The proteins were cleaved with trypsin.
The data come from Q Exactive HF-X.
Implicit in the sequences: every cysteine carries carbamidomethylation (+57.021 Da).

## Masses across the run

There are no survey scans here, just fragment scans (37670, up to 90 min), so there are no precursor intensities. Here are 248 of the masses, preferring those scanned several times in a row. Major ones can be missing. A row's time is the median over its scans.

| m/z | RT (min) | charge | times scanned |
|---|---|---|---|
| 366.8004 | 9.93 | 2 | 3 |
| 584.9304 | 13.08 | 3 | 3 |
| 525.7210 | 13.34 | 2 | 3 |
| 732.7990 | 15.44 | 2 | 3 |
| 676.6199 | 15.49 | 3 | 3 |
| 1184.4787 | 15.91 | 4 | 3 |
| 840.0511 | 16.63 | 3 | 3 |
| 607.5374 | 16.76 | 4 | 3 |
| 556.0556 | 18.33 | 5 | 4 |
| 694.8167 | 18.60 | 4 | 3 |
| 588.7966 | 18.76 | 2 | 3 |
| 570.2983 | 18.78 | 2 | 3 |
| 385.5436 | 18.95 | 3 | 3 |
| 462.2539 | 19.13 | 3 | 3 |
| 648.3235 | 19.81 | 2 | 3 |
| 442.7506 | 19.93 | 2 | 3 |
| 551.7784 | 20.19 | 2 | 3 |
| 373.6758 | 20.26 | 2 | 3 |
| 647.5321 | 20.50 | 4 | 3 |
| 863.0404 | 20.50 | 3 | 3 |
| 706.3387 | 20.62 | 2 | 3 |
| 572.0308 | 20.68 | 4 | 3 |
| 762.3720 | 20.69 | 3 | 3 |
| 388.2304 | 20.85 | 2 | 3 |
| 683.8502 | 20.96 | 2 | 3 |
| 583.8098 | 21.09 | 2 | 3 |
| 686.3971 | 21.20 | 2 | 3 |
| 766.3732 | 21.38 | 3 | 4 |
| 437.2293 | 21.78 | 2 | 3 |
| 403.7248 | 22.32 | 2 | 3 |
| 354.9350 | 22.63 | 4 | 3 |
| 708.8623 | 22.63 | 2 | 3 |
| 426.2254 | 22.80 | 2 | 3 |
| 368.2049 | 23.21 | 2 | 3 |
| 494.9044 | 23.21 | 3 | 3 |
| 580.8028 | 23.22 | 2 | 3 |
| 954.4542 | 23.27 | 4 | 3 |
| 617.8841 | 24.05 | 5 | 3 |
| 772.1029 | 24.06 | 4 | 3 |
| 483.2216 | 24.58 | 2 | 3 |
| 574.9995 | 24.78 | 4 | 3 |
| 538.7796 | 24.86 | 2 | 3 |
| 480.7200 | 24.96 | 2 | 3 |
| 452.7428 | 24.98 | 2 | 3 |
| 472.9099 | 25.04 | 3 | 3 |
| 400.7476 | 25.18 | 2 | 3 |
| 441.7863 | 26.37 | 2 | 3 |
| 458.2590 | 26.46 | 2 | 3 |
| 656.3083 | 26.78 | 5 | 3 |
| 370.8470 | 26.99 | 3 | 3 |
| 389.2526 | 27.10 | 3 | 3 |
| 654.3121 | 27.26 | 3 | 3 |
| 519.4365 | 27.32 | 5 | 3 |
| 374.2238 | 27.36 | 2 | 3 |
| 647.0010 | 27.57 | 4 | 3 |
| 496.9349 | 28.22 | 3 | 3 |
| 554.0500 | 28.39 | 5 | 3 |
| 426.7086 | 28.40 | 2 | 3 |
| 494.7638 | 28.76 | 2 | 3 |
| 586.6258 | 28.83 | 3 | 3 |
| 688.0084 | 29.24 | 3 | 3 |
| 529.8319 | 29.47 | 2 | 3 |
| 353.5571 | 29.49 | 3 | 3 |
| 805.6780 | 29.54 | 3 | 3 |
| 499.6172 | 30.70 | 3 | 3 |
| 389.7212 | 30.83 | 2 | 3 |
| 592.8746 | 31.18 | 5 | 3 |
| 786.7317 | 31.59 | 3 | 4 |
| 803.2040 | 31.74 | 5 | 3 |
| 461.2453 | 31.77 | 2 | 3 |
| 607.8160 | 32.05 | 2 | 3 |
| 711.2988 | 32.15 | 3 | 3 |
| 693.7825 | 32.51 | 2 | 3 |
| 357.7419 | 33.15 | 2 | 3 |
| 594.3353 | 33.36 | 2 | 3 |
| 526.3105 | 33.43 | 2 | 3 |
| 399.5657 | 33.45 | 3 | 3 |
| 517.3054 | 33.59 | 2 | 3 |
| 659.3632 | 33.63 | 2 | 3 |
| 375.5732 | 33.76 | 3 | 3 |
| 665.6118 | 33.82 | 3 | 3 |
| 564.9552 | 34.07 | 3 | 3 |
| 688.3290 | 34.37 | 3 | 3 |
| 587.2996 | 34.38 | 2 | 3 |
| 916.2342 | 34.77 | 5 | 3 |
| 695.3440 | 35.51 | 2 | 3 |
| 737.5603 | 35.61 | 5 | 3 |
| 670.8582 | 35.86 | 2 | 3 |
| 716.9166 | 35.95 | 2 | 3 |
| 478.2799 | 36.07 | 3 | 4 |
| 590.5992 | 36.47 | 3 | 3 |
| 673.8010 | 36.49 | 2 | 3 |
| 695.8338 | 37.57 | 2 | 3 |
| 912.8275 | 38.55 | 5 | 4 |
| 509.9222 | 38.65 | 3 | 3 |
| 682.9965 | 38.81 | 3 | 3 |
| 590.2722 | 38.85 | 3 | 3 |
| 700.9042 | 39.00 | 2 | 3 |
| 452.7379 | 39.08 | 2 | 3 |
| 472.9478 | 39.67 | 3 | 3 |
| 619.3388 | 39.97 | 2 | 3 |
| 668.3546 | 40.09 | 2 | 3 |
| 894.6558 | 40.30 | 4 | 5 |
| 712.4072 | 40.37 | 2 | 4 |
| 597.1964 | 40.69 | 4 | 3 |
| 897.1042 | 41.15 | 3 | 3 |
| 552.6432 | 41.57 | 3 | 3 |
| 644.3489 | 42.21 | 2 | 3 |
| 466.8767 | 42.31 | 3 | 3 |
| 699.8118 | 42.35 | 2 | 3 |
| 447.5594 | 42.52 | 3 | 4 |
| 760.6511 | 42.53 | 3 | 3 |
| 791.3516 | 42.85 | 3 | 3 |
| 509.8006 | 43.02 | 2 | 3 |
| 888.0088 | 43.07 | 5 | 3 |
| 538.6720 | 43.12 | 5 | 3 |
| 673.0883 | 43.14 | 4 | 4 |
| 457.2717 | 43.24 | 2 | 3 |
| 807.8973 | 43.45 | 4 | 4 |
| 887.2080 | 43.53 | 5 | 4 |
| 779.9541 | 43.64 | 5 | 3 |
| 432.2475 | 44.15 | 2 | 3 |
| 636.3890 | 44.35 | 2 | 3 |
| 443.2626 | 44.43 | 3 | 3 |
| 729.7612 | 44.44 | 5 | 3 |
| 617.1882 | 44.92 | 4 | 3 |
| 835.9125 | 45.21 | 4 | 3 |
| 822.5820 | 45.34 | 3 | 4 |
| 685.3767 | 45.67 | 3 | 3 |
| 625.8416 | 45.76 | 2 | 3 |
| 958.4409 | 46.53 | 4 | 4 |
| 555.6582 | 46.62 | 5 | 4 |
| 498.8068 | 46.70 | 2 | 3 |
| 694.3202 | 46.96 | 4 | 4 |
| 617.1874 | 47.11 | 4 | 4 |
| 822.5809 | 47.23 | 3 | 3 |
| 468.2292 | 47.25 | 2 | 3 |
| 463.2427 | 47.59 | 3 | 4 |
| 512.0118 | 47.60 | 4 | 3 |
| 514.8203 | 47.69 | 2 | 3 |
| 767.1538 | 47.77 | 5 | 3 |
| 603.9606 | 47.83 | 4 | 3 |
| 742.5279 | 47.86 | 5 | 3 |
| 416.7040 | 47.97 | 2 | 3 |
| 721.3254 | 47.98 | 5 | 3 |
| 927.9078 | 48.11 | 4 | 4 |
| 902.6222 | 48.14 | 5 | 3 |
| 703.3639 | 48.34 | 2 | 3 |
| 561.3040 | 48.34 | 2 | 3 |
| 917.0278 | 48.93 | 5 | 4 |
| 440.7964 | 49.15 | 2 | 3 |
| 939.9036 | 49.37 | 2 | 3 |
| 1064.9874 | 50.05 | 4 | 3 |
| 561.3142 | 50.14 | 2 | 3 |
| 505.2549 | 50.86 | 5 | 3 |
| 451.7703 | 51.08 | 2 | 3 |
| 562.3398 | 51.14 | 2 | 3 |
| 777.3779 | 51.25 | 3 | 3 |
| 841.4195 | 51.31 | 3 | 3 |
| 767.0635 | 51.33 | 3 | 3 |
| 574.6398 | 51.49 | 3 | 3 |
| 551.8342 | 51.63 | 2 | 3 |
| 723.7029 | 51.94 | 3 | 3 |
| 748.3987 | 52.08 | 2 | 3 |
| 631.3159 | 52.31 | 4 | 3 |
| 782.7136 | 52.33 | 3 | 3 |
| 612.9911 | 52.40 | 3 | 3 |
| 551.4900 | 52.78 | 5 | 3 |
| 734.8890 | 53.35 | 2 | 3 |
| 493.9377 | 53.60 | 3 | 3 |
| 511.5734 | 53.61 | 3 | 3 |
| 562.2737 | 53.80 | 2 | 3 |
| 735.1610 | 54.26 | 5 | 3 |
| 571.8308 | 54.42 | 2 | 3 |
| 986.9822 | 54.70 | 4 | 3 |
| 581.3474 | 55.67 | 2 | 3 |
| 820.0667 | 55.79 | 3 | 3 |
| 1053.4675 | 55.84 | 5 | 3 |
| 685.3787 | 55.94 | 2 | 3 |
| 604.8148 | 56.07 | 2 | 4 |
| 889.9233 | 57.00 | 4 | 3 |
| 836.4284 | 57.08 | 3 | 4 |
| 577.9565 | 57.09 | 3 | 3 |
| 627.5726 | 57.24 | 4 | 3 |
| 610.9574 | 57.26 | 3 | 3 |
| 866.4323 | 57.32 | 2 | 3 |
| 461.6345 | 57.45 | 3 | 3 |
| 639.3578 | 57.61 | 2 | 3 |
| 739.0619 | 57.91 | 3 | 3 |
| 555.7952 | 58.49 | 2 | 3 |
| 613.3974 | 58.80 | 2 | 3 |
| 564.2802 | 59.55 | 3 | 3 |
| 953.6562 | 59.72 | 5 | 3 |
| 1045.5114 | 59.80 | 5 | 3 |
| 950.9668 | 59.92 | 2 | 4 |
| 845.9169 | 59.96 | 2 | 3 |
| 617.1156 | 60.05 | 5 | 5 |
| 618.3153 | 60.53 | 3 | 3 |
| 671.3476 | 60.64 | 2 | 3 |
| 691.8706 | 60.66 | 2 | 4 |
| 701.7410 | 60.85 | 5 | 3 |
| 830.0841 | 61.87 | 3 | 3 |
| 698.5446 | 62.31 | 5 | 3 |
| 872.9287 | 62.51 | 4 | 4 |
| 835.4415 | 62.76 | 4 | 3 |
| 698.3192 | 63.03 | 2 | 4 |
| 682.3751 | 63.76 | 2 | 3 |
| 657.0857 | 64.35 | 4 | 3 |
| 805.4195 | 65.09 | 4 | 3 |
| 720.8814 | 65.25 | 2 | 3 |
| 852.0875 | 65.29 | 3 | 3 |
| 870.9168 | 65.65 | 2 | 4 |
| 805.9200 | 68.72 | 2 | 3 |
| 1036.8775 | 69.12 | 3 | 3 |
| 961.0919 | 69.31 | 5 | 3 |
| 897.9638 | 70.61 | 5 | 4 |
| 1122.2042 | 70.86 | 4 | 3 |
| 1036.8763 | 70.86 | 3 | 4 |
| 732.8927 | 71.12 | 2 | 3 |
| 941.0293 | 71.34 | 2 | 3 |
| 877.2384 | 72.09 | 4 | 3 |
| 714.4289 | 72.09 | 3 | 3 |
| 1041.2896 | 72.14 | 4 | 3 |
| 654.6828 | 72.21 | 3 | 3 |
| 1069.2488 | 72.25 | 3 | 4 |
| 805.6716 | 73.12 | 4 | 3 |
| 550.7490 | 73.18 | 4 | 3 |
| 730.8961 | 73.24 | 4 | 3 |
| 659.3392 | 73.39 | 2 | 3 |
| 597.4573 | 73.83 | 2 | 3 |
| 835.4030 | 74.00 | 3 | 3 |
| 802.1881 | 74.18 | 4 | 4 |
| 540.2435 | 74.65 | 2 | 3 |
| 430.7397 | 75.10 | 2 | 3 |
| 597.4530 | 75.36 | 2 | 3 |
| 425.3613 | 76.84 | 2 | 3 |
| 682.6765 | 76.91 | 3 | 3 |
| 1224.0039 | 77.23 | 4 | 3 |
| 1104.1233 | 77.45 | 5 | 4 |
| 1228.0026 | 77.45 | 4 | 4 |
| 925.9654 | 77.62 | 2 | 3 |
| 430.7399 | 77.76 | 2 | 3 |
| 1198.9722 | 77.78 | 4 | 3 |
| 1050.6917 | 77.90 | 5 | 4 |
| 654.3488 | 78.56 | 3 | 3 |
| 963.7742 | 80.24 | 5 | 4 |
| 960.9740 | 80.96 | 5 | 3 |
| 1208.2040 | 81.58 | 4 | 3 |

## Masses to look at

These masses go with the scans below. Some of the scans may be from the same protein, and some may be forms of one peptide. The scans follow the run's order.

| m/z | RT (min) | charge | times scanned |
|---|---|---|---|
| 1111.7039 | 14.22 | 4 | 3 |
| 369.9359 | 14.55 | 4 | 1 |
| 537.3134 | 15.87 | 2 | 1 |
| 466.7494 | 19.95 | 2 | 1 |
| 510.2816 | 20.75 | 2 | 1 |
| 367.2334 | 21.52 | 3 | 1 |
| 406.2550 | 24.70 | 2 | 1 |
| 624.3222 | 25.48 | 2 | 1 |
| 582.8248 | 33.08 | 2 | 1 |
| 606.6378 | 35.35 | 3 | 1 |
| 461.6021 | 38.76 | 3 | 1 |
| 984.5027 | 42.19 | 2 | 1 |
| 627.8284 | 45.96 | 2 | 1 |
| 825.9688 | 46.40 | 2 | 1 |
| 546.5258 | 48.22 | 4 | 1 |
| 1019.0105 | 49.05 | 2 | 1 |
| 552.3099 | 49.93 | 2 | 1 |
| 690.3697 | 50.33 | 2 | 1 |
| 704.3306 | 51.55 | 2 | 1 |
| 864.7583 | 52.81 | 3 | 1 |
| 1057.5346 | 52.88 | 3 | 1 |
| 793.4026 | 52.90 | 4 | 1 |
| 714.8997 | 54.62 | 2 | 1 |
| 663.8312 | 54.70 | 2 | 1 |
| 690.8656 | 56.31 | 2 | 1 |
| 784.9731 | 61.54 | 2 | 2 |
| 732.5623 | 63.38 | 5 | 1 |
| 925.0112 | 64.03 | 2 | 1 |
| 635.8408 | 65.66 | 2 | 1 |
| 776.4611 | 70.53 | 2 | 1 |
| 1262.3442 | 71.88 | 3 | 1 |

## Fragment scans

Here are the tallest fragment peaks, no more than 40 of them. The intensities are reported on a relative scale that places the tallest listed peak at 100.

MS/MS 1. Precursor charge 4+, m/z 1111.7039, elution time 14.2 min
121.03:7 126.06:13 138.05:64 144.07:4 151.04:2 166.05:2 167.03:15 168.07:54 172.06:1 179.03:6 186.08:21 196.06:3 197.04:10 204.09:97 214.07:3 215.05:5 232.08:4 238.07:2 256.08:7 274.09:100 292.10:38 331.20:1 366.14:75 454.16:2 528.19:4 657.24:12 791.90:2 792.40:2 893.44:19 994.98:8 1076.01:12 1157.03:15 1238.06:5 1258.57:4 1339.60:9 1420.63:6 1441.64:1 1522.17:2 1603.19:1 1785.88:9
Assignment: unassigned

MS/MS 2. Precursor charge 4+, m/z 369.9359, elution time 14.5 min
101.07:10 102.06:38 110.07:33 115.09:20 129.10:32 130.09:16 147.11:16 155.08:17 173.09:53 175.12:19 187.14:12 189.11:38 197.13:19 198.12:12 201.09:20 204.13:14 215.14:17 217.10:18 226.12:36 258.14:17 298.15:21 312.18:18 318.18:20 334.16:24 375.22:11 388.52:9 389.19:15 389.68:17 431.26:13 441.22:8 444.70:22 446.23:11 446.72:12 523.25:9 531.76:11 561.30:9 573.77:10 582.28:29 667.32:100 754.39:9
Assignment: AEITGNHDAHLNGK
P(correct): 99%
Close rivals: n/a
Assignments:
101.07 10 ?
102.06 38 imm. E
110.07 33 imm. H
115.09 20 ?
129.10 32 y1-H2O
130.09 16 y1-NH3
147.11 16 y1
155.08 17 ?
173.09 53 a2
175.12 19 ?
187.14 12 ?
189.11 38 ?
197.13 19 ?
198.12 12 ?
201.09 20 b2
204.13 14 y2
215.14 17 ?
217.10 18 ?
226.12 36 ?
258.14 17 ?
298.15 21 ?
312.18 18 ?
318.18 20 y3
334.16 24 ?
375.22 11 ?
388.52 9 y11+++
389.19 15 ?
389.68 17 ?
431.26 13 y4
441.22 8 ?
444.70 22 ?
446.23 11 y8++
446.72 12 ?
523.25 9 y10-NH3++
531.76 11 y10++
561.30 9 ?
573.77 10 y11-NH3++
582.28 29 y11++
667.32 100 ?
754.39 9 y7

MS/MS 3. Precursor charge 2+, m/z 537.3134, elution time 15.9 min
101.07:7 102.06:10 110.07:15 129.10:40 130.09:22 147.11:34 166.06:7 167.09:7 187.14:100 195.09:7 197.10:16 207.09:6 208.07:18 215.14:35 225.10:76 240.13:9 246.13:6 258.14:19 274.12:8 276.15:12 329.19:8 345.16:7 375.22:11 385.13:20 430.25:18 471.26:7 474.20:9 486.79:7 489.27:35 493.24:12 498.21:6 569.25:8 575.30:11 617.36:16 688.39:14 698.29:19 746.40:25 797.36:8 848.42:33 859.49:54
Assignment: TIIEKPTGSK
P(correct): 99%
Close rivals: n/a
Assignments:
101.07 7 ?
102.06 10 imm. E
110.07 15 ?
129.10 40 y1-H2O
130.09 22 y1-NH3
147.11 34 y1
166.06 7 ?
167.09 7 ?
187.14 100 a2
195.09 7 ?
197.10 16 ?
207.09 6 ?
208.07 18 ?
215.14 35 b2
225.10 76 ?
240.13 9 EK-H2O internal
246.13 6 ?
258.14 19 EK internal
274.12 8 ?
276.15 12 ?
329.19 8 ?
345.16 7 ?
375.22 11 ?
385.13 20 ?
430.25 18 y8++
471.26 7 y5-H2O
474.20 9 ?
486.79 7 y9++
489.27 35 y5
493.24 12 ?
498.21 6 ?
569.25 8 ?
575.30 11 ?
617.36 16 y6
688.39 14 ?
698.29 19 ?
746.40 25 y7
797.36 8 ?
848.42 33 ?
859.49 54 y8

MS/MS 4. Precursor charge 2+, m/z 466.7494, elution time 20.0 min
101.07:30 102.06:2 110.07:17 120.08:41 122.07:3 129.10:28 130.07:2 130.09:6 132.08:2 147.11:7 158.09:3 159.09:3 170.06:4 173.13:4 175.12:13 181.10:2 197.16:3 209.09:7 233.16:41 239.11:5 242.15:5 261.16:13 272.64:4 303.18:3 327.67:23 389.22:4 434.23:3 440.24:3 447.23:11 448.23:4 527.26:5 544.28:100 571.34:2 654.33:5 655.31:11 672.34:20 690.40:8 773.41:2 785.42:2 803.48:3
Assignment: FLQPGSQR
P(correct): 99%
Close rivals: n/a
Assignments:
101.07 30 imm. Q
102.06 2 ?
110.07 17 ?
120.08 41 imm. F
122.07 3 ?
129.10 28 ?
130.07 2 ?
130.09 6 ?
132.08 2 ?
147.11 7 ?
158.09 3 y1-NH3
159.09 3 ?
170.06 4 ?
173.13 4 ?
175.12 13 y1
181.10 2 ?
197.16 3 ?
209.09 7 ?
233.16 41 a2
239.11 5 ?
242.15 5 LQ internal
261.16 13 b2
272.64 4 y5++
303.18 3 y2
327.67 23 y6-H2O++
389.22 4 b3
434.23 3 ?
440.24 3 ?
447.23 11 y4
448.23 4 ?
527.26 5 y5-NH3
544.28 100 y5
571.34 2 ?
654.33 5 y6-H2O
655.31 11 y6-NH3
672.34 20 y6
690.40 8 ?
773.41 2 ?
785.42 2 y7
803.48 3 ?

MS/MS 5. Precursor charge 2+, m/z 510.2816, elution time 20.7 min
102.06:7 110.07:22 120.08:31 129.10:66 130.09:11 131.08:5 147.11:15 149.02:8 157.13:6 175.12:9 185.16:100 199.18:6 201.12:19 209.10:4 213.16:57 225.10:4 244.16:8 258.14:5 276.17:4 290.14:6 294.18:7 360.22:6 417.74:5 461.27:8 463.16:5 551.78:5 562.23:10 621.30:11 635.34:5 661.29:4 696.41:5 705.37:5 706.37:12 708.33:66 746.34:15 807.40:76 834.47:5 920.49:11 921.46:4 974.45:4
Assignment: VLVSCTNVK
P(correct): 99%
Close rivals: n/a
Assignments:
102.06 7 ?
110.07 22 ?
120.08 31 ?
129.10 66 y1-H2O
130.09 11 y1-NH3
131.08 5 ?
147.11 15 y1
149.02 8 ?
157.13 6 ?
175.12 9 ?
185.16 100 a2
199.18 6 ?
201.12 19 ?
209.10 4 ?
213.16 57 b2
225.10 4 ?
244.16 8 ?
258.14 5 ?
276.17 4 ?
290.14 6 ?
294.18 7 ?
360.22 6 y3
417.74 5 ?
461.27 8 y4
463.16 5 SCTN internal
551.78 5 ?
562.23 10 ?
621.30 11 y5
635.34 5 ?
661.29 4 ?
696.41 5 ?
705.37 5 ?
706.37 12 ?
708.33 66 y6
746.34 15 ?
807.40 76 y7
834.47 5 ?
920.49 11 y8
921.46 4 ?
974.45 4 ?

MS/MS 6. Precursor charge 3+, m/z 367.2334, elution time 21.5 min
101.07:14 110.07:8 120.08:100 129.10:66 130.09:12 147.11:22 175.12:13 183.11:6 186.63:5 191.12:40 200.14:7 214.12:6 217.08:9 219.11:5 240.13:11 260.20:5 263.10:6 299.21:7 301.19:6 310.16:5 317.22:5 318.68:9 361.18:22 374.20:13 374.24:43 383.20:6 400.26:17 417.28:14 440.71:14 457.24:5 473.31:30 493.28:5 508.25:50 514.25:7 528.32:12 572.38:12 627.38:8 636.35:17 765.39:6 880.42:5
Assignment: KATVQVVGGLK
P(correct): 99%
Close rivals: n/a
Assignments:
101.07 14 imm. Q
110.07 8 ?
120.08 100 ?
129.10 66 y1-H2O
130.09 12 y1-NH3
147.11 22 y1
175.12 13 ?
183.11 6 b2-NH3
186.63 5 ?
191.12 40 ?
200.14 7 b2
214.12 6 VGG internal
217.08 9 ?
219.11 5 ?
240.13 11 ?
260.20 5 y2
263.10 6 ?
299.21 7 y3-H2O
301.19 6 b3
310.16 5 ?
317.22 5 y3
318.68 9 ?
361.18 22 ?
374.20 13 ?
374.24 43 y4
383.20 6 ?
400.26 17 b4
417.28 14 ?
440.71 14 ?
457.24 5 ?
473.31 30 y5
493.28 5 ?
508.25 50 ?
514.25 7 ?
528.32 12 b5
572.38 12 y6
627.38 8 b6
636.35 17 ?
765.39 6 ?
880.42 5 ?

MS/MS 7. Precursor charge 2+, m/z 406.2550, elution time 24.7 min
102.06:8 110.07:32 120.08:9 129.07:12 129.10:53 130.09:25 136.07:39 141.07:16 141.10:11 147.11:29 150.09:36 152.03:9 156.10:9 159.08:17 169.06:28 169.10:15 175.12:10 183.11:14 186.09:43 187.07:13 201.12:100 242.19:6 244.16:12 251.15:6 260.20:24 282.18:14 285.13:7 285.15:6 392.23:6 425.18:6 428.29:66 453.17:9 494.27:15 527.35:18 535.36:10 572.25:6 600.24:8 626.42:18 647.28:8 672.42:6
Assignment: GQVVPALK
P(correct): 99%
Close rivals: n/a
Assignments:
102.06 8 ?
110.07 32 ?
120.08 9 ?
129.07 12 ?
129.10 53 y1-H2O
130.09 25 y1-NH3
136.07 39 ?
141.07 16 ?
141.10 11 ?
147.11 29 y1
150.09 36 ?
152.03 9 ?
156.10 9 ?
159.08 17 ?
169.06 28 b2-NH3
169.10 15 ?
175.12 10 ?
183.11 14 ?
186.09 43 b2
187.07 13 ?
201.12 100 ?
242.19 6 y2-H2O
244.16 12 ?
251.15 6 ?
260.20 24 y2
282.18 14 PAL internal
285.13 7 ?
285.15 6 b3
392.23 6 ?
425.18 6 ?
428.29 66 y4
453.17 9 ?
494.27 15 ?
527.35 18 y5
535.36 10 ?
572.25 6 ?
600.24 8 ?
626.42 18 y6
647.28 8 ?
672.42 6 ?

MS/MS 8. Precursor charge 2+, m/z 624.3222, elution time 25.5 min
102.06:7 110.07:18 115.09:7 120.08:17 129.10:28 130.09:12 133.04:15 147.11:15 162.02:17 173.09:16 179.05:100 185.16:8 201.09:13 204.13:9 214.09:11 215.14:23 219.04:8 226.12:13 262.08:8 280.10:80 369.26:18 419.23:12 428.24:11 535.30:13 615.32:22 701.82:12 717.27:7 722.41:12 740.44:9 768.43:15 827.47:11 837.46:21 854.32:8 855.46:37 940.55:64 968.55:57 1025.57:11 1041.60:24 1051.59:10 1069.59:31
Assignment: VLRPGSSASLTC
P(correct): 85%
Close rivals: something else (confidence 15%)
Assignments:
102.06 7 ?
110.07 18 ?
115.09 7 ?
120.08 17 ?
129.10 28 ?
130.09 12 ?
133.04 15 imm. C(cam)
147.11 15 ?
162.02 17 ?
173.09 16 ?
179.05 100 y1
185.16 8 a2
201.09 13 ?
204.13 9 ?
214.09 11 ?
215.14 23 LT internal
219.04 8 ?
226.12 13 ?
262.08 8 y2-H2O
280.10 80 y2
369.26 18 b3
419.23 12 b9-H2O++
428.24 11 b9++
535.30 13 b11++
615.32 22 precursor-H2O++
701.82 12 ?
717.27 7 ?
722.41 12 ?
740.44 9 a8
768.43 15 b8
827.47 11 a9
837.46 21 b9-H2O
854.32 8 ?
855.46 37 b9
940.55 64 a10
968.55 57 b10
1025.57 11 ?
1041.60 24 a11
1051.59 10 b11-H2O
1069.59 31 b11

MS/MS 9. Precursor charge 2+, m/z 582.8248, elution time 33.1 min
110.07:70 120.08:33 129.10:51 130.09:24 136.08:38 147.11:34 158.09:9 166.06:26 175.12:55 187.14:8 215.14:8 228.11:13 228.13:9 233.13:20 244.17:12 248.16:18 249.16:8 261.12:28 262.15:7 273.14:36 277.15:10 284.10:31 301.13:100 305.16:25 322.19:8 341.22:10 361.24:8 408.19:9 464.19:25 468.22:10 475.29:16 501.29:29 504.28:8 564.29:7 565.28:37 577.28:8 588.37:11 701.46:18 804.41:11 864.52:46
Assignment: YHYLINLTK
P(correct): 99%
Close rivals: n/a
Assignments:
110.07 70 imm. H
120.08 33 ?
129.10 51 y1-H2O
130.09 24 y1-NH3
136.08 38 imm. Y
147.11 34 y1
158.09 9 ?
166.06 26 ?
175.12 55 ?
187.14 8 LT-CO internal
215.14 8 LT internal
228.11 13 ?
228.13 9 IN internal
233.13 20 ?
244.17 12 ?
248.16 18 y2
249.16 8 YL-CO internal
261.12 28 ?
262.15 7 ?
273.14 36 a2
277.15 10 YL internal
284.10 31 ?
301.13 100 b2
305.16 25 ?
322.19 8 ?
341.22 10 LIN internal
361.24 8 y3
408.19 9 ?
464.19 25 b3
468.22 10 ?
475.29 16 y4
501.29 29 y8++
504.28 8 YLIN internal
564.29 7 ?
565.28 37 ?
577.28 8 b4
588.37 11 y5
701.46 18 y6
804.41 11 b6
864.52 46 y7

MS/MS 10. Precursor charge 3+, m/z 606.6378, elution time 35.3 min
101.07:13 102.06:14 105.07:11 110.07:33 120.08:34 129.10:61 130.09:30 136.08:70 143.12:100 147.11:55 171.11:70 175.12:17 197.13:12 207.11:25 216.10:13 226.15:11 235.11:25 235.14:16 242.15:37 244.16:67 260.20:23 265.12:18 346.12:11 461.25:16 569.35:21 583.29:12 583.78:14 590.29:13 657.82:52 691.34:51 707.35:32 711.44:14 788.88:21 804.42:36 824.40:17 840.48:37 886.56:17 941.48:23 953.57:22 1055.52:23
Assignment: GLAYVMQNHLTEAAGSR
P(correct): 99%
Close rivals: n/a
Assignments:
101.07 13 imm. Q
102.06 14 imm. E
105.07 11 ?
110.07 33 imm. H
120.08 34 ?
129.10 61 ?
130.09 30 ?
136.08 70 imm. Y
143.12 100 a2
147.11 55 ?
171.11 70 b2
175.12 17 y1
197.13 12 ?
207.11 25 AY-CO internal
216.10 13 AGS internal
226.15 11 ?
235.11 25 AY internal
235.14 16 ?
242.15 37 b3
244.16 67 ?
260.20 23 ?
265.12 18 ?
346.12 11 ?
461.25 16 y5
569.35 21 ?
583.29 12 y11-H2O++
583.78 14 y11-NH3++
590.29 13 y6
657.82 52 y12++
691.34 51 y7
707.35 32 y13++
711.44 14 ?
788.88 21 y14++
804.42 36 y8
824.40 17 y15++
840.48 37 ?
886.56 17 ?
941.48 23 y9
953.57 22 ?
1055.52 23 y10

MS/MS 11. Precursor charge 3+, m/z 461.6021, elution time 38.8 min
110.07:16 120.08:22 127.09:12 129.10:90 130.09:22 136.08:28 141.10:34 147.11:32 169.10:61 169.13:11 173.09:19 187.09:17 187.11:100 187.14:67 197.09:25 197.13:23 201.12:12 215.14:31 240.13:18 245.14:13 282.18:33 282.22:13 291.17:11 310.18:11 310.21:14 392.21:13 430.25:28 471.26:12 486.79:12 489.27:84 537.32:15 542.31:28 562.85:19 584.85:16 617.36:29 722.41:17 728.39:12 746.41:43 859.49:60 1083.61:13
Against scan 3, the neutral mass is about 309.17 Da heavier. Recurring here: that scan's y1, y5, y6, y7, y8, y8++ and y9++.
Assignment: D(-h2o)VLTIIEKPTGSK
P(correct): 90%
Close rivals: n/a
Assignments:
110.07 16 ?
120.08 22 ?
127.09 12 ?
129.10 90 y1-H2O
130.09 22 y1-NH3
136.08 28 ?
141.10 34 ?
147.11 32 y1
169.10 61 a2
169.13 11 ?
173.09 19 ?
187.09 17 ?
187.11 100 ?
187.14 67 LT-CO internal
197.09 25 b2
197.13 23 LT-H2O internal
201.12 12 ?
215.14 31 LT internal
240.13 18 ?
245.14 13 y5++
282.18 33 a3
282.22 13 ?
291.17 11 y3
310.18 11 b3
310.21 14 ?
392.21 13 y4
430.25 28 y8++
471.26 12 y5-H2O
486.79 12 y9++
489.27 84 y5
537.32 15 y10++
542.31 28 ?
562.85 19 ?
584.85 16 y11-H2O++
617.36 29 y6
722.41 17 ?
728.39 12 y7-H2O
746.41 43 y7
859.49 60 y8
1083.61 13 ?

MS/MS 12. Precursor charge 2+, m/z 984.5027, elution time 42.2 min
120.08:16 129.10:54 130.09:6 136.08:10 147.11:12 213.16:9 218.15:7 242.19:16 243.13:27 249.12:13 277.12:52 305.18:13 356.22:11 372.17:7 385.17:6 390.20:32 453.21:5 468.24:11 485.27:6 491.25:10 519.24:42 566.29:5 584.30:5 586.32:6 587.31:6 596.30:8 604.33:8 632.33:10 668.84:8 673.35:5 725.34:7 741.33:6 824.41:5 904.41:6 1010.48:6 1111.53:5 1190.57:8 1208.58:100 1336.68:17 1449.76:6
Assignment: FELELKPTGEVEQYSAK
P(correct): 99%
Close rivals: n/a
Assignments:
120.08 16 imm. F
129.10 54 y1-H2O
130.09 6 y1-NH3
136.08 10 imm. Y
147.11 12 y1
213.16 9 ?
218.15 7 y2
242.19 16 LK internal
243.13 27 EL internal
249.12 13 a2
277.12 52 b2
305.18 13 y3
356.22 11 LEL internal
372.17 7 ?
385.17 6 PTGE internal
390.20 32 b3
453.21 5 ?
468.24 11 y4
485.27 6 ?
491.25 10 a4
519.24 42 b4
566.29 5 ?
584.30 5 ?
586.32 6 ?
587.31 6 ?
596.30 8 y5
604.33 8 a5
632.33 10 b5
668.84 8 y12++
673.35 5 ?
725.34 7 y6
741.33 6 ?
824.41 5 y7
904.41 6 ?
1010.48 6 y9
1111.53 5 y10
1190.57 8 y11-H2O
1208.58 100 y11
1336.68 17 y12
1449.76 6 y13

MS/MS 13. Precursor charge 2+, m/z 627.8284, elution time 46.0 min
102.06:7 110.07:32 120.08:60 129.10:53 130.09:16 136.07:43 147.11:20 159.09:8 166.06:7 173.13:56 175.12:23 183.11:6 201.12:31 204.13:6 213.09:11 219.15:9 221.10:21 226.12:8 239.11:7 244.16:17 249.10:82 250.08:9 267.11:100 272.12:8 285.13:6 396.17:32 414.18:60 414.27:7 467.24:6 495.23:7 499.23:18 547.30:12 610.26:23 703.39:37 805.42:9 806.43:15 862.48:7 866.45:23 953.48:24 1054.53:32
Assignment: SLTSYGVSWVR
P(correct): 99%
Close rivals: n/a
Assignments:
102.06 7 ?
110.07 32 ?
120.08 60 ?
129.10 53 ?
130.09 16 ?
136.07 43 imm. Y
147.11 20 ?
159.09 8 imm. W
166.06 7 ?
173.13 56 a2
175.12 23 y1
183.11 6 b2-H2O
201.12 31 b2
204.13 6 ?
213.09 11 ?
219.15 9 ?
221.10 21 ?
226.12 8 ?
239.11 7 ?
244.16 17 ?
249.10 82 ?
250.08 9 ?
267.11 100 ?
272.12 8 ?
285.13 6 ?
396.17 32 ?
414.18 60 ?
414.27 7 ?
467.24 6 ?
495.23 7 ?
499.23 18 ?
547.30 12 y4
610.26 23 ?
703.39 37 y6
805.42 9 ?
806.43 15 ?
862.48 7 ?
866.45 23 y7
953.48 24 y8
1054.53 32 y9

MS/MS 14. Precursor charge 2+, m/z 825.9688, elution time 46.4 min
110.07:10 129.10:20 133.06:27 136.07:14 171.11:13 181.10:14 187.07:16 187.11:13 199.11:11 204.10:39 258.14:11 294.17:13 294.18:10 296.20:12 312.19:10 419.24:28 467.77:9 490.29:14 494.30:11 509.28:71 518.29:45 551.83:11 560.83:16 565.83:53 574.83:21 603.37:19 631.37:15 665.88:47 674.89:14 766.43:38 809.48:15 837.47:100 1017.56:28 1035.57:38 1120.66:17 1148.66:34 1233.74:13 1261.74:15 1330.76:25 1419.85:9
Assignment: RHPVLYAPTILSVAN
P(correct): 99%
Close rivals: n/a
Assignments:
110.07 10 imm. H
129.10 20 ?
133.06 27 y1
136.07 14 imm. Y
171.11 13 VA internal
181.10 14 PT-H2O internal
187.07 16 y2-NH3
187.11 13 SV internal
199.11 11 PT internal
204.10 39 y2
258.14 11 SVA internal
294.17 13 b2
294.18 10 PTI-H2O internal
296.20 12 ?
312.19 10 PTI internal
419.24 28 b7++
467.77 9 b8++
490.29 14 b4
494.30 11 ?
509.28 71 b9-H2O++
518.29 45 b9++
551.83 11 ?
560.83 16 ?
565.83 53 b10-H2O++
574.83 21 b10++
603.37 19 b5
631.37 15 b11++
665.88 47 b12-H2O++
674.89 14 b12++
766.43 38 b6
809.48 15 a7
837.47 100 b7
1017.56 28 b9-H2O
1035.57 38 b9
1120.66 17 a10
1148.66 34 b10
1233.74 13 a11
1261.74 15 b11
1330.76 25 b12-H2O
1419.85 9 ?

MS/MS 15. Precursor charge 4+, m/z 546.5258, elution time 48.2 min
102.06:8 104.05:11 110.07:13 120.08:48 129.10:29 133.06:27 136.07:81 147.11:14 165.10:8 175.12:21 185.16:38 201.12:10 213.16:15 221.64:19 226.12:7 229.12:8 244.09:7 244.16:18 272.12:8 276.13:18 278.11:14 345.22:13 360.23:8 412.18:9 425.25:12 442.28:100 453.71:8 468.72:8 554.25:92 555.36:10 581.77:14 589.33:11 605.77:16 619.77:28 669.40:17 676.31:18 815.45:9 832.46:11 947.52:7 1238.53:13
Assignment: NSHEFHAINGMIYNLPGLR
P(correct): 99%
Close rivals: n/a
Assignments:
102.06 8 imm. E
104.05 11 imm. M
110.07 13 imm. H
120.08 48 imm. F
129.10 29 ?
133.06 27 ?
136.07 81 imm. Y
147.11 14 ?
165.10 8 ?
175.12 21 y1
185.16 38 ?
201.12 10 ?
213.16 15 ?
221.64 19 y4++
226.12 7 ?
229.12 8 ?
244.09 7 ?
244.16 18 ?
272.12 8 ?
276.13 18 ?
278.11 14 YN internal
345.22 13 y3
360.23 8 ?
412.18 9 b7++
425.25 12 y4-NH3
442.28 100 y4
453.71 8 ?
468.72 8 b8++
554.25 92 b10++
555.36 10 y5
581.77 14 ?
589.33 11 ?
605.77 16 ?
619.77 28 b11++
669.40 17 y6
676.31 18 b12++
815.45 9 y7-NH3
832.46 11 y7
947.52 7 ?
1238.53 13 b11

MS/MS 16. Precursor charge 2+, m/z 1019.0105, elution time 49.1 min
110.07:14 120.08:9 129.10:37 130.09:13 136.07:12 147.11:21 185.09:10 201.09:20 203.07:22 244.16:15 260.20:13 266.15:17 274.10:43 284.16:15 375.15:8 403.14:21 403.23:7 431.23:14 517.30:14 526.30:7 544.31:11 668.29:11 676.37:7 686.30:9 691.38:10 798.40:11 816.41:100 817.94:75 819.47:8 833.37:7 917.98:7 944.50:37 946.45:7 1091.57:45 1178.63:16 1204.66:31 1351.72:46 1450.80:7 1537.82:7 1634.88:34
Assignment: SDAEPSVFLFKPSDEQLK
P(correct): 99%
Close rivals: n/a
Assignments:
110.07 14 ?
120.08 9 imm. F
129.10 37 y1-H2O
130.09 13 y1-NH3
136.07 12 ?
147.11 21 y1
185.09 10 PS internal
201.09 20 AE internal
203.07 22 b2
244.16 15 ?
260.20 13 y2
266.15 17 PSV-H2O internal
274.10 43 b3
284.16 15 PSV internal
375.15 8 a4
403.14 21 b4
403.23 7 ?
431.23 14 PSVF internal
517.30 14 y4
526.30 7 ?
544.31 11 PSVFL internal
668.29 11 b7-H2O
676.37 7 y11++
686.30 9 b7
691.38 10 PSVFLF internal
798.40 11 y7-H2O
816.41 100 y7
817.94 75 y14++
819.47 8 ?
833.37 7 b8
917.98 7 y16++
944.50 37 y8
946.45 7 b9
1091.57 45 y9
1178.63 16 ?
1204.66 31 y10
1351.72 46 y11
1450.80 7 y12
1537.82 7 y13
1634.88 34 y14

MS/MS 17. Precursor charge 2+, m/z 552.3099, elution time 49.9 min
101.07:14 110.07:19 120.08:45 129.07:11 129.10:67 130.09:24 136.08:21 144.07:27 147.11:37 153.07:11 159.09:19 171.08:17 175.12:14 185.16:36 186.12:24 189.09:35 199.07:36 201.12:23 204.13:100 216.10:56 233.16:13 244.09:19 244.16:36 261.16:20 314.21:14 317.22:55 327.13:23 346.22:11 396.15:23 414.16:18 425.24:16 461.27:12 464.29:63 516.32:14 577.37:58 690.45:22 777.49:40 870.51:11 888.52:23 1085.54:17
Assignment: D(-h2o)TQSIIFLGK
P(correct): 55%
Close rivals: DT(-h2o)QSIIFLGK (confidence 30%)
Assignments, taking the likeliest candidate:
101.07 14 imm. Q
110.07 19 ?
120.08 45 imm. F
129.07 11 ?
129.10 67 y1-H2O
130.09 24 y1-NH3
136.08 21 ?
144.07 27 ?
147.11 37 y1
153.07 11 ?
159.09 19 ?
171.08 17 a2
175.12 14 ?
185.16 36 ?
186.12 24 y2-H2O
189.09 35 ?
199.07 36 b2
201.12 23 SI internal
204.13 100 y2
216.10 56 QS internal
233.16 13 IF-CO internal
244.09 19 ?
244.16 36 ?
261.16 20 IF internal
314.21 14 SII internal
317.22 55 y3
327.13 23 b3
346.22 11 ?
396.15 23 b4-H2O
414.16 18 b4
425.24 16 ?
461.27 12 SIIF internal
464.29 63 y4
516.32 14 ?
577.37 58 y5
690.45 22 y6
777.49 40 y7
870.51 11 ?
888.52 23 y8-NH3
1085.54 17 ?

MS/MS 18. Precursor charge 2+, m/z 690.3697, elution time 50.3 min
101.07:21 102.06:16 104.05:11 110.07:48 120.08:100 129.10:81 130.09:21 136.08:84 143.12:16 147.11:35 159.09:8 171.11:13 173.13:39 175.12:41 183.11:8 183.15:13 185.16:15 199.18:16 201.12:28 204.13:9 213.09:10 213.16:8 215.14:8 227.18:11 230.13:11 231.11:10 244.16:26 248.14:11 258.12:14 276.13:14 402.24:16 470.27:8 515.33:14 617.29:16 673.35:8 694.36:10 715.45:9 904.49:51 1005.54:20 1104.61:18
Assignment: QFVTPLTSMTVR
P(correct): 90%
Close rivals: n/a
Assignments:
101.07 21 a1
102.06 16 ?
104.05 11 imm. M
110.07 48 ?
120.08 100 imm. F
129.10 81 ?
130.09 21 ?
136.08 84 ?
143.12 16 ?
147.11 35 ?
159.09 8 ?
171.11 13 ?
173.13 39 ?
175.12 41 y1
183.11 8 ?
183.15 13 ?
185.16 15 ?
199.18 16 ?
201.12 28 ?
204.13 9 ?
213.09 10 ?
213.16 8 ?
215.14 8 ?
227.18 11 ?
230.13 11 ?
231.11 10 ?
244.16 26 ?
248.14 11 a2
258.12 14 b2-H2O
276.13 14 b2
402.24 16 ?
470.27 8 ?
515.33 14 ?
617.29 16 ?
673.35 8 ?
694.36 10 y6
715.45 9 ?
904.49 51 y8
1005.54 20 y9
1104.61 18 y10

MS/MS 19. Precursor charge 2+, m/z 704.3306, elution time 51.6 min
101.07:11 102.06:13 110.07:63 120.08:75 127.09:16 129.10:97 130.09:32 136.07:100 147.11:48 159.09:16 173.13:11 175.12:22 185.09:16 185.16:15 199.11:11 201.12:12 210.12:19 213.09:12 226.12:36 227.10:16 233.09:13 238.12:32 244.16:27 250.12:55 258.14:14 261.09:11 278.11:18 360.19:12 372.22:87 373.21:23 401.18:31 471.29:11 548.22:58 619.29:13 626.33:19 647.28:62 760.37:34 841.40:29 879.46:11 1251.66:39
Assignment: NYSFDFYVPQK
P(correct): 90%
Close rivals: n/a
Assignments:
101.07 11 imm. Q
102.06 13 ?
110.07 63 ?
120.08 75 imm. F
127.09 16 ?
129.10 97 y1-H2O
130.09 32 y1-NH3
136.07 100 imm. Y
147.11 48 y1
159.09 16 ?
173.13 11 ?
175.12 22 ?
185.09 16 ?
185.16 15 ?
199.11 11 ?
201.12 12 ?
210.12 19 ?
213.09 12 ?
226.12 36 ?
227.10 16 ?
233.09 13 ?
238.12 32 ?
244.16 27 ?
250.12 55 a2
258.14 14 y2-NH3
261.09 11 b2-NH3
278.11 18 b2
360.19 12 YVP internal
372.22 87 y3
373.21 23 ?
401.18 31 ?
471.29 11 y4
548.22 58 ?
619.29 13 ?
626.33 19 ?
647.28 62 ?
760.37 34 ?
841.40 29 ?
879.46 11 ?
1251.66 39 ?

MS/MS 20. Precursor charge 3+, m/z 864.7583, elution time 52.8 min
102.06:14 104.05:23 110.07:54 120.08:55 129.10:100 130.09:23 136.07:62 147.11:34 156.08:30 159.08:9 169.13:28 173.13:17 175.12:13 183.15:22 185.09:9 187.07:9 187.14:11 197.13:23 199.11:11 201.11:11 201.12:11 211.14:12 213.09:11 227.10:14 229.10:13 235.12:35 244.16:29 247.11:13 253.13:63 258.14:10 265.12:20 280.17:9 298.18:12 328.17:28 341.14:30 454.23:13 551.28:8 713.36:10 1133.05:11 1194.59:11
Assignment: MPVTYDNGFLFIHTDKPVYTPH
P(correct): 90%
Close rivals: n/a
Assignments:
102.06 14 ?
104.05 23 imm. M
110.07 54 imm. H
120.08 55 imm. F
129.10 100 ?
130.09 23 ?
136.07 62 imm. Y
147.11 34 ?
156.08 30 y1
159.08 9 ?
169.13 28 PV-CO internal
173.13 17 VT-CO internal
175.12 13 ?
183.15 22 ?
185.09 9 ?
187.07 9 ?
187.14 11 ?
197.13 23 PV internal
199.11 11 TP internal
201.11 11 a2
201.12 11 VT internal
211.14 12 ?
213.09 11 ?
227.10 14 ?
229.10 13 b2
235.12 35 y2-H2O
244.16 29 ?
247.11 13 TY-H2O internal
253.13 63 y2
258.14 10 ?
265.12 20 TY internal
280.17 9 PVT-H2O internal
298.18 12 PVT internal
328.17 28 b3
341.14 30 ?
454.23 13 ?
551.28 8 ?
713.36 10 y6
1133.05 11 y19++
1194.59 11 y10

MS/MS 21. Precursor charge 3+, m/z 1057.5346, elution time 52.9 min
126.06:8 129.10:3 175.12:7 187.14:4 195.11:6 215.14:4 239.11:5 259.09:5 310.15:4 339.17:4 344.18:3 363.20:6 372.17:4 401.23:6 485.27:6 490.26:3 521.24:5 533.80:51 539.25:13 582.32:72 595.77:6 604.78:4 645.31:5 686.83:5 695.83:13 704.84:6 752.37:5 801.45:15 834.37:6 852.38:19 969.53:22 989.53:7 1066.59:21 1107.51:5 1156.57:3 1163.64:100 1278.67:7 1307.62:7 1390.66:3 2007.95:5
Assignment: THAAGTPSEPSATVTIEELDPPPAPTLTVDR
P(correct): 99%
Close rivals: n/a
Assignments:
126.06 8 ?
129.10 3 ?
175.12 7 y1
187.14 4 TI-CO internal
195.11 6 y3++
215.14 4 TI internal
239.11 5 b2
259.09 5 EE internal
310.15 4 b3
339.17 4 ?
344.18 3 TIE internal
363.20 6 PPPA internal
372.17 4 IEE internal
401.23 6 y7++
485.27 6 y9++
490.26 3 y4
521.24 5 b6-H2O
533.80 51 y10++
539.25 13 b6
582.32 72 y11++
595.77 6 b13-H2O++
604.78 4 b13++
645.31 5 b14-H2O++
686.83 5 ?
695.83 13 b15-H2O++
704.84 6 b15++
752.37 5 b16-H2O++
801.45 15 y7
834.37 6 b9-H2O
852.38 19 b9
969.53 22 y9
989.53 7 ?
1066.59 21 y10
1107.51 5 b12
1156.57 3 ?
1163.64 100 y11
1278.67 7 y12
1307.62 7 b14
1390.66 3 b15-H2O
2007.95 5 b20

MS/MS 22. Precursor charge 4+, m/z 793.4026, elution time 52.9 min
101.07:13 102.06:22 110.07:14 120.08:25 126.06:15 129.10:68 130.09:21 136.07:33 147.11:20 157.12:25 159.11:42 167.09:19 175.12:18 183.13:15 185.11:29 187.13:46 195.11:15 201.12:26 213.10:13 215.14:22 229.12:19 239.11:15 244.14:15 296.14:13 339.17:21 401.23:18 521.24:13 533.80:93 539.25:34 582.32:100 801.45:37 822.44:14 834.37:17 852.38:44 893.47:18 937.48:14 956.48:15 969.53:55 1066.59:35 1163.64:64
The same neutral mass as scan 21, at another charge and at about the same time. Shared peaks include that scan's y1, y7, y7++, y9, y10, y10++, y11 and y11++.
Assignment: THAAGTPSEPSATVTIEELDPPPAPTLTVDR
P(correct): 90%
Close rivals: n/a
Assignments:
101.07 13 ?
102.06 22 imm. E
110.07 14 imm. H
120.08 25 ?
126.06 15 ?
129.10 68 ?
130.09 21 ?
136.07 33 ?
147.11 20 ?
157.12 25 ?
159.11 42 ?
167.09 19 ?
175.12 18 y1
183.13 15 ?
185.11 29 ?
187.13 46 ?
195.11 15 ?
201.12 26 ?
213.10 13 ?
215.14 22 ?
229.12 19 LD internal
239.11 15 b2
244.14 15 ?
296.14 13 ?
339.17 21 ?
401.23 18 y7++
521.24 13 b6-H2O
533.80 93 y10++
539.25 34 b6
582.32 100 y11++
801.45 37 y7
822.44 14 ?
834.37 17 b9-H2O
852.38 44 b9
893.47 18 ?
937.48 14 ?
956.48 15 ?
969.53 55 y9
1066.59 35 y10
1163.64 64 y11

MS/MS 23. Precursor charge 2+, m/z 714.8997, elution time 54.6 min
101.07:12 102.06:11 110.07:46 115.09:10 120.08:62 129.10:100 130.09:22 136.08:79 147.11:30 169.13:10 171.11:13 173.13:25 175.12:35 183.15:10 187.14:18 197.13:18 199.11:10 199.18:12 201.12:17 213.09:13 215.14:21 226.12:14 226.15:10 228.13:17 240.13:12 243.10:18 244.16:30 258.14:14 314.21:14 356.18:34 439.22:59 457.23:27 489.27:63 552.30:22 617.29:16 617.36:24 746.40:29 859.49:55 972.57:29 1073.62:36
Relative to scan 11, the neutral mass is about 46.00 Da heavier. Recurring here: that scan's y1, y5, y6, y7 and y8. Shifted by that mass: that scan's b2 to 243.10, b3 to 356.18.
Assignment: (fo)-DVLTIIEKPTGSK
P(correct): 80%
Close rivals: something else (confidence 20%)
Assignments:
101.07 12 ?
102.06 11 imm. E
110.07 46 ?
115.09 10 ?
120.08 62 ?
129.10 100 y1-H2O
130.09 22 y1-NH3
136.08 79 ?
147.11 30 y1
169.13 10 ?
171.11 13 PT-CO internal
173.13 25 ?
175.12 35 ?
183.15 10 ?
187.14 18 LT-CO internal
197.13 18 LT-H2O internal
199.11 10 PT internal
199.18 12 ?
201.12 17 ?
213.09 13 ?
215.14 21 LT internal
226.12 14 ?
226.15 10 KP internal
228.13 17 ?
240.13 12 EK-H2O internal
243.10 18 b2
244.16 30 ?
258.14 14 EK internal
314.21 14 VLT internal
356.18 34 b3
439.22 59 b4-H2O
457.23 27 b4
489.27 63 y5
552.30 22 b5-H2O
617.29 16 ?
617.36 24 y6
746.40 29 y7
859.49 55 y8
972.57 29 y9
1073.62 36 y10

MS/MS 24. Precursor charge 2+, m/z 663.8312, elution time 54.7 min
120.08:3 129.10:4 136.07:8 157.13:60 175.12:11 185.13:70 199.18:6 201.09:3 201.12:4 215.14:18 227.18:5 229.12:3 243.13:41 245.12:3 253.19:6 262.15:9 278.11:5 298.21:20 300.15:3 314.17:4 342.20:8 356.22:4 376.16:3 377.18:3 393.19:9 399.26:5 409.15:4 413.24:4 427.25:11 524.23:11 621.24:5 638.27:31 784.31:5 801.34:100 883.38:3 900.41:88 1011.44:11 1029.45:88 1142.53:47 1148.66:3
Assignment: ALLEVYNMMSR
P(correct): 99%
Close rivals: n/a
Assignments:
120.08 3 ?
129.10 4 ?
136.07 8 imm. Y
157.13 60 a2
175.12 11 y1
185.13 70 b2
199.18 6 LL-CO internal
201.09 3 ?
201.12 4 EV-CO internal
215.14 18 LE-CO internal
227.18 5 LL internal
229.12 3 EV internal
243.13 41 LE internal
245.12 3 y2-NH3
253.19 6 ?
262.15 9 y2
278.11 5 YN internal
298.21 20 b3
300.15 3 ?
314.17 4 ?
342.20 8 LEV internal
356.22 4 LLE internal
376.16 3 y3-NH3
377.18 3 VYN internal
393.19 9 y3
399.26 5 a4
409.15 4 YNM internal
413.24 4 ?
427.25 11 b4
524.23 11 y4
621.24 5 y5-NH3
638.27 31 y5
784.31 5 y6-NH3
801.34 100 y6
883.38 3 y7-NH3
900.41 88 y7
1011.44 11 y8-H2O
1029.45 88 y8
1142.53 47 y9
1148.66 3 ?

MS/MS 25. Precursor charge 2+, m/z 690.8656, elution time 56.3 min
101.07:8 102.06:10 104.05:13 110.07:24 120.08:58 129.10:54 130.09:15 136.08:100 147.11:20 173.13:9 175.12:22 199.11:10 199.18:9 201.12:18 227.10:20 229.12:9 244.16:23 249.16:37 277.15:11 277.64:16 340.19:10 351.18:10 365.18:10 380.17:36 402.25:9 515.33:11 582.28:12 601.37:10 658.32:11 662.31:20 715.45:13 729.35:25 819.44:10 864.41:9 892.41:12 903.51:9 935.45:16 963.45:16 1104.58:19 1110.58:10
Assignment: LYGEVMSPLFPK
P(correct): 80%
Close rivals: something else (confidence 20%)
Assignments:
101.07 8 ?
102.06 10 imm. E
104.05 13 imm. M
110.07 24 ?
120.08 58 imm. F
129.10 54 y1-H2O
130.09 15 y1-NH3
136.08 100 imm. Y
147.11 20 y1
173.13 9 ?
175.12 22 ?
199.11 10 ?
199.18 9 ?
201.12 18 EV-CO internal
227.10 20 ?
229.12 9 EV internal
244.16 23 y2
249.16 37 a2
277.15 11 b2
277.64 16 ?
340.19 10 ?
351.18 10 ?
365.18 10 ?
380.17 36 ?
402.25 9 ?
515.33 11 ?
582.28 12 ?
601.37 10 y5
658.32 11 ?
662.31 20 ?
715.45 13 ?
729.35 25 ?
819.44 10 y7
864.41 9 ?
892.41 12 ?
903.51 9 ?
935.45 16 ?
963.45 16 ?
1104.58 19 y10
1110.58 10 ?

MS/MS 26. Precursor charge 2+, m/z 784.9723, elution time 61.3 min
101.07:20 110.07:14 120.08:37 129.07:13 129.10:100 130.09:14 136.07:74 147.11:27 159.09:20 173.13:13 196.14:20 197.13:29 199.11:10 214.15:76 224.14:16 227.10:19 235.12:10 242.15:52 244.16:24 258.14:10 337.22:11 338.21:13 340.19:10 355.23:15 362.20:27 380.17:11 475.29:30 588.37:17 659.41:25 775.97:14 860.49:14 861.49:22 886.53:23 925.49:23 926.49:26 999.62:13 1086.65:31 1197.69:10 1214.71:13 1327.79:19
Assignment: QILQSINIAILSQK
P(correct): 99%
Close rivals: n/a
Assignments:
101.07 20 a1
110.07 14 ?
120.08 37 ?
129.07 13 ?
129.10 100 y1-H2O
130.09 14 y1-NH3
136.07 74 ?
147.11 27 y1
159.09 20 ?
173.13 13 ?
196.14 20 ?
197.13 29 ?
199.11 10 ?
214.15 76 a2
224.14 16 b2-H2O
227.10 19 ?
235.12 10 ?
242.15 52 b2
244.16 24 ?
258.14 10 y2-NH3
337.22 11 b3-H2O
338.21 13 b3-NH3
340.19 10 ?
355.23 15 b3
362.20 27 y3
380.17 11 ?
475.29 30 y4
588.37 17 y5
659.41 25 y6
775.97 14 precursor-H2O++
860.49 14 ?
861.49 22 ?
886.53 23 y8
925.49 23 ?
926.49 26 ?
999.62 13 y9
1086.65 31 y10
1197.69 10 y11-NH3
1214.71 13 y11
1327.79 19 y12

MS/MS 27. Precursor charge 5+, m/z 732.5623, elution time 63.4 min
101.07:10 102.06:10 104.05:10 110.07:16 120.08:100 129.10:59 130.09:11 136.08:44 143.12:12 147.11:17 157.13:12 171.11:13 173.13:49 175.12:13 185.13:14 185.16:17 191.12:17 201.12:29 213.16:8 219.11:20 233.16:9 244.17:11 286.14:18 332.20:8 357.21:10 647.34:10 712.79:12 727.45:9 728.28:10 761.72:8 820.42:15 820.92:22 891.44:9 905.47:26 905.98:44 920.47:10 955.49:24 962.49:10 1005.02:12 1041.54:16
Assignment: VTYDVNRDDACDLLVANNYFAHFFAPQNLKK
P(correct): 60%
Close rivals: something else (confidence 40%)
Assignments:
101.07 10 imm. Q
102.06 10 ?
104.05 10 ?
110.07 16 imm. H
120.08 100 imm. F
129.10 59 y1-H2O
130.09 11 y1-NH3
136.08 44 imm. Y
143.12 12 VA-CO internal
147.11 17 y1
157.13 12 ?
171.11 13 VA internal
173.13 49 a2
175.12 13 ?
185.13 14 ?
185.16 17 LV-CO internal
191.12 17 FA-CO internal
201.12 29 b2
213.16 8 LV internal
219.11 20 FA internal
233.16 9 ?
244.17 11 ?
286.14 18 ?
332.20 8 ?
357.21 10 ?
647.34 10 ?
712.79 12 b12++
727.45 9 y6
728.28 10 ?
761.72 8 ?
820.42 15 ?
820.92 22 ?
891.44 9 ?
905.47 26 ?
905.98 44 ?
920.47 10 ?
955.49 24 y16++
962.49 10 ?
1005.02 12 y17++
1041.54 16 ?

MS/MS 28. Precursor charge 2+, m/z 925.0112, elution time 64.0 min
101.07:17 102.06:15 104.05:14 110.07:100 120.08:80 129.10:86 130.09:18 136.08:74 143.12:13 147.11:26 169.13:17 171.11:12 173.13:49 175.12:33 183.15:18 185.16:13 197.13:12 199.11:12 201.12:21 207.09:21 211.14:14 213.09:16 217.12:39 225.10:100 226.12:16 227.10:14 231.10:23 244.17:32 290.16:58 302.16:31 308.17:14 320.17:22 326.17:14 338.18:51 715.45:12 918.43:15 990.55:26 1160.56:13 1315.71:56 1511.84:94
Assignment: HSIPVPLDAFYALIHR
P(correct): 90%
Close rivals: n/a
Assignments:
101.07 17 ?
102.06 15 ?
104.05 14 ?
110.07 100 imm. H
120.08 80 imm. F
129.10 86 ?
130.09 18 ?
136.08 74 imm. Y
143.12 13 ?
147.11 26 ?
169.13 17 PV-CO internal
171.11 12 ?
173.13 49 SI-CO internal
175.12 33 y1
183.15 18 IP-CO internal
185.16 13 ?
197.13 12 PV internal
199.11 12 ?
201.12 21 SI internal
207.09 21 b2-H2O
211.14 14 IP internal
213.09 16 ?
217.12 39 ?
225.10 100 b2
226.12 16 ?
227.10 14 ?
231.10 23 ?
244.17 32 ?
290.16 58 ?
302.16 31 ?
308.17 14 ?
320.17 22 b3-H2O
326.17 14 PLD internal
338.18 51 b3
715.45 12 ?
918.43 15 ?
990.55 26 y8
1160.56 13 ?
1315.71 56 y11
1511.84 94 y13

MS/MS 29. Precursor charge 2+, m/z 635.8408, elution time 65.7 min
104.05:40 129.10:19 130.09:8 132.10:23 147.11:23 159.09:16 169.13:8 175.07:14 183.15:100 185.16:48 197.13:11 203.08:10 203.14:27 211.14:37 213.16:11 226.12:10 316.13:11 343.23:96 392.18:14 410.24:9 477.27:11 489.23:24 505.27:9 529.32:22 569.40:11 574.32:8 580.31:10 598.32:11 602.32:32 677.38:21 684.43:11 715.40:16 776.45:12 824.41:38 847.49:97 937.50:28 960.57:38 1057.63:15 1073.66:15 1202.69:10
Assignment: APQLTSPELMAL
P(correct): 99%
Close rivals: n/a
Assignments:
104.05 40 imm. M
129.10 19 ?
130.09 8 ?
132.10 23 y1
147.11 23 ?
159.09 16 ?
169.13 8 ?
175.07 14 ?
183.15 100 ?
185.16 48 ?
197.13 11 ?
203.08 10 ?
203.14 27 y2
211.14 37 ?
213.16 11 ?
226.12 10 ?
316.13 11 ?
343.23 96 ?
392.18 14 ?
410.24 9 b4
477.27 11 ?
489.23 24 ?
505.27 9 ?
529.32 22 ?
569.40 11 ?
574.32 8 ?
580.31 10 b6-H2O
598.32 11 b6
602.32 32 ?
677.38 21 ?
684.43 11 ?
715.40 16 ?
776.45 12 ?
824.41 38 b8
847.49 97 ?
937.50 28 b9
960.57 38 ?
1057.63 15 ?
1073.66 15 ?
1202.69 10 ?

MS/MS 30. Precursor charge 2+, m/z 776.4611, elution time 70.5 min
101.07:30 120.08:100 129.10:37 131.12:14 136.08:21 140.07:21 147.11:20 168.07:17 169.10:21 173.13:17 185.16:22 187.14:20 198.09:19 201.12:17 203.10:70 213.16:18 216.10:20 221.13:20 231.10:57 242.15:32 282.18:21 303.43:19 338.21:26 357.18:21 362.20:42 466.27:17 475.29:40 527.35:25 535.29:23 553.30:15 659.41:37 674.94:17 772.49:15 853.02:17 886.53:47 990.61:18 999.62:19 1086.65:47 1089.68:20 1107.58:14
Against scan 26, the neutral mass is about 17.02 Da lighter. Recurring here: that scan's y1, y3, y4, y6, y8, y9 and y10. Moved by the same mass: that scan's b3 to 338.21.
Assignment: (pyro)-QILQSINIAILSQK
P(correct): 99%
Close rivals: n/a
Assignments:
101.07 30 imm. Q
120.08 100 ?
129.10 37 y1-H2O
131.12 14 ?
136.08 21 ?
140.07 21 ?
147.11 20 y1
168.07 17 ?
169.10 21 ?
173.13 17 ?
185.16 22 ?
187.14 20 ?
198.09 19 ?
201.12 17 ?
203.10 70 ?
213.16 18 ?
216.10 20 ?
221.13 20 ?
231.10 57 ?
242.15 32 ?
282.18 21 ?
303.43 19 ?
338.21 26 b3
357.18 21 ?
362.20 42 y3
466.27 17 b4
475.29 40 y4
527.35 25 ?
535.29 23 b5-H2O
553.30 15 b5
659.41 37 y6
674.94 17 ?
772.49 15 y7
853.02 17 ?
886.53 47 y8
990.61 18 ?
999.62 19 y9
1086.65 47 y10
1089.68 20 ?
1107.58 14 ?

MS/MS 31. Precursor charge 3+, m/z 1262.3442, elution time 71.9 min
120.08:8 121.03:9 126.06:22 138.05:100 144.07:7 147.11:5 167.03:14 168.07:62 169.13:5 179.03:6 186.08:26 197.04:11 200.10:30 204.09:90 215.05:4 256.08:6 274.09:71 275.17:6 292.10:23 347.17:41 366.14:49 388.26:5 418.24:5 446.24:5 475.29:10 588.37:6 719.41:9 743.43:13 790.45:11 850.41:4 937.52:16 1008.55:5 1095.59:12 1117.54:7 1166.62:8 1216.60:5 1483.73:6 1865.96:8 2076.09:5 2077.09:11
Assignment: AIFILNEANNLGMLDPNSVSLIILVSDGDPTVGELK via the M+3 peak
P(correct): 50%
Close rivals: something else (confidence 50%)
Assignments:
120.08 8 imm. F
121.03 9 ?
126.06 22 ?
138.05 100 ?
144.07 7 ?
147.11 5 y1
167.03 14 ?
168.07 62 ?
169.13 5 ?
179.03 6 ?
186.08 26 ?
197.04 11 ?
200.10 30 ?
204.09 90 ?
215.05 4 ?
256.08 6 ?
274.09 71 ?
275.17 6 ?
292.10 23 ?
347.17 41 ?
366.14 49 ?
388.26 5 ?
418.24 5 ?
446.24 5 ?
475.29 10 ?
588.37 6 ?
719.41 9 ?
743.43 13 y7
790.45 11 ?
850.41 4 ?
937.52 16 ?
1008.55 5 ?
1095.59 12 ?
1117.54 7 y11
1166.62 8 ?
1216.60 5 y12
1483.73 6 ?
1865.96 8 ?
2076.09 5 ?
2077.09 11 ?

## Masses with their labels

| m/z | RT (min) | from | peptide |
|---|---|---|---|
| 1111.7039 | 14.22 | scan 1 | no label |
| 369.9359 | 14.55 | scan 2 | AEITGNHDAHLNGK |
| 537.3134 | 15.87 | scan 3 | TIIEKPTGSK |
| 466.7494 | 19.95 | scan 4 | FLQPGSQR |
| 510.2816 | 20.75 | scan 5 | VLVSCTNVK |
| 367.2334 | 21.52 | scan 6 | KATVQVVGGLK |
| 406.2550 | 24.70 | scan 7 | GQVVPALK |
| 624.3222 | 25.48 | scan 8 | VLRPGSSASLTC |
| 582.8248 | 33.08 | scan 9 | YHYLINLTK |
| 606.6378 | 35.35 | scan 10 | GLAYVMQNHLTEAAGSR |
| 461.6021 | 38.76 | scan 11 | D(-h2o)VLTIIEKPTGSK |
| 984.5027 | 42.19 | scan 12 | FELELKPTGEVEQYSAK |
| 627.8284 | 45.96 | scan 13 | SLTSYGVSWVR |
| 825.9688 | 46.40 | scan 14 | RHPVLYAPTILSVAN |
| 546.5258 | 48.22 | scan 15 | NSHEFHAINGMIYNLPGLR |
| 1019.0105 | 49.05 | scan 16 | SDAEPSVFLFKPSDEQLK |
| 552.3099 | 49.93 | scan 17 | D(-h2o)TQSIIFLGK (site uncertain) |
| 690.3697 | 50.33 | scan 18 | QFVTPLTSMTVR |
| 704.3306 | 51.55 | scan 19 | NYSFDFYVPQK |
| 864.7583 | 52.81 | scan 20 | MPVTYDNGFLFIHTDKPVYTPH |
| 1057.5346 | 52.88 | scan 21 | THAAGTPSEPSATVTIEELDPPPAPTLTVDR |
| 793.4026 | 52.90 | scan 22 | THAAGTPSEPSATVTIEELDPPPAPTLTVDR |
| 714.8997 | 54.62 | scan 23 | (fo)-DVLTIIEKPTGSK (uncertain) |
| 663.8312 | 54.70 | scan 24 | ALLEVYNMMSR |
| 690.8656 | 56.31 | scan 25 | LYGEVMSPLFPK (uncertain) |
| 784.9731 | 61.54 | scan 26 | QILQSINIAILSQK |
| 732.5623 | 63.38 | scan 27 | VTYDVNRDDACDLLVANNYFAHFFAPQNLKK (uncertain) |
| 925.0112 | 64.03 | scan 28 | HSIPVPLDAFYALIHR |
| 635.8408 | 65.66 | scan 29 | APQLTSPELMAL |
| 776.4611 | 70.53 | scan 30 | (pyro)-QILQSINIAILSQK |
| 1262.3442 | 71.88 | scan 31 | AIFILNEANNLGMLDPNSVSLIILVSDGDPTVGELK via the M+3 peak (uncertain) |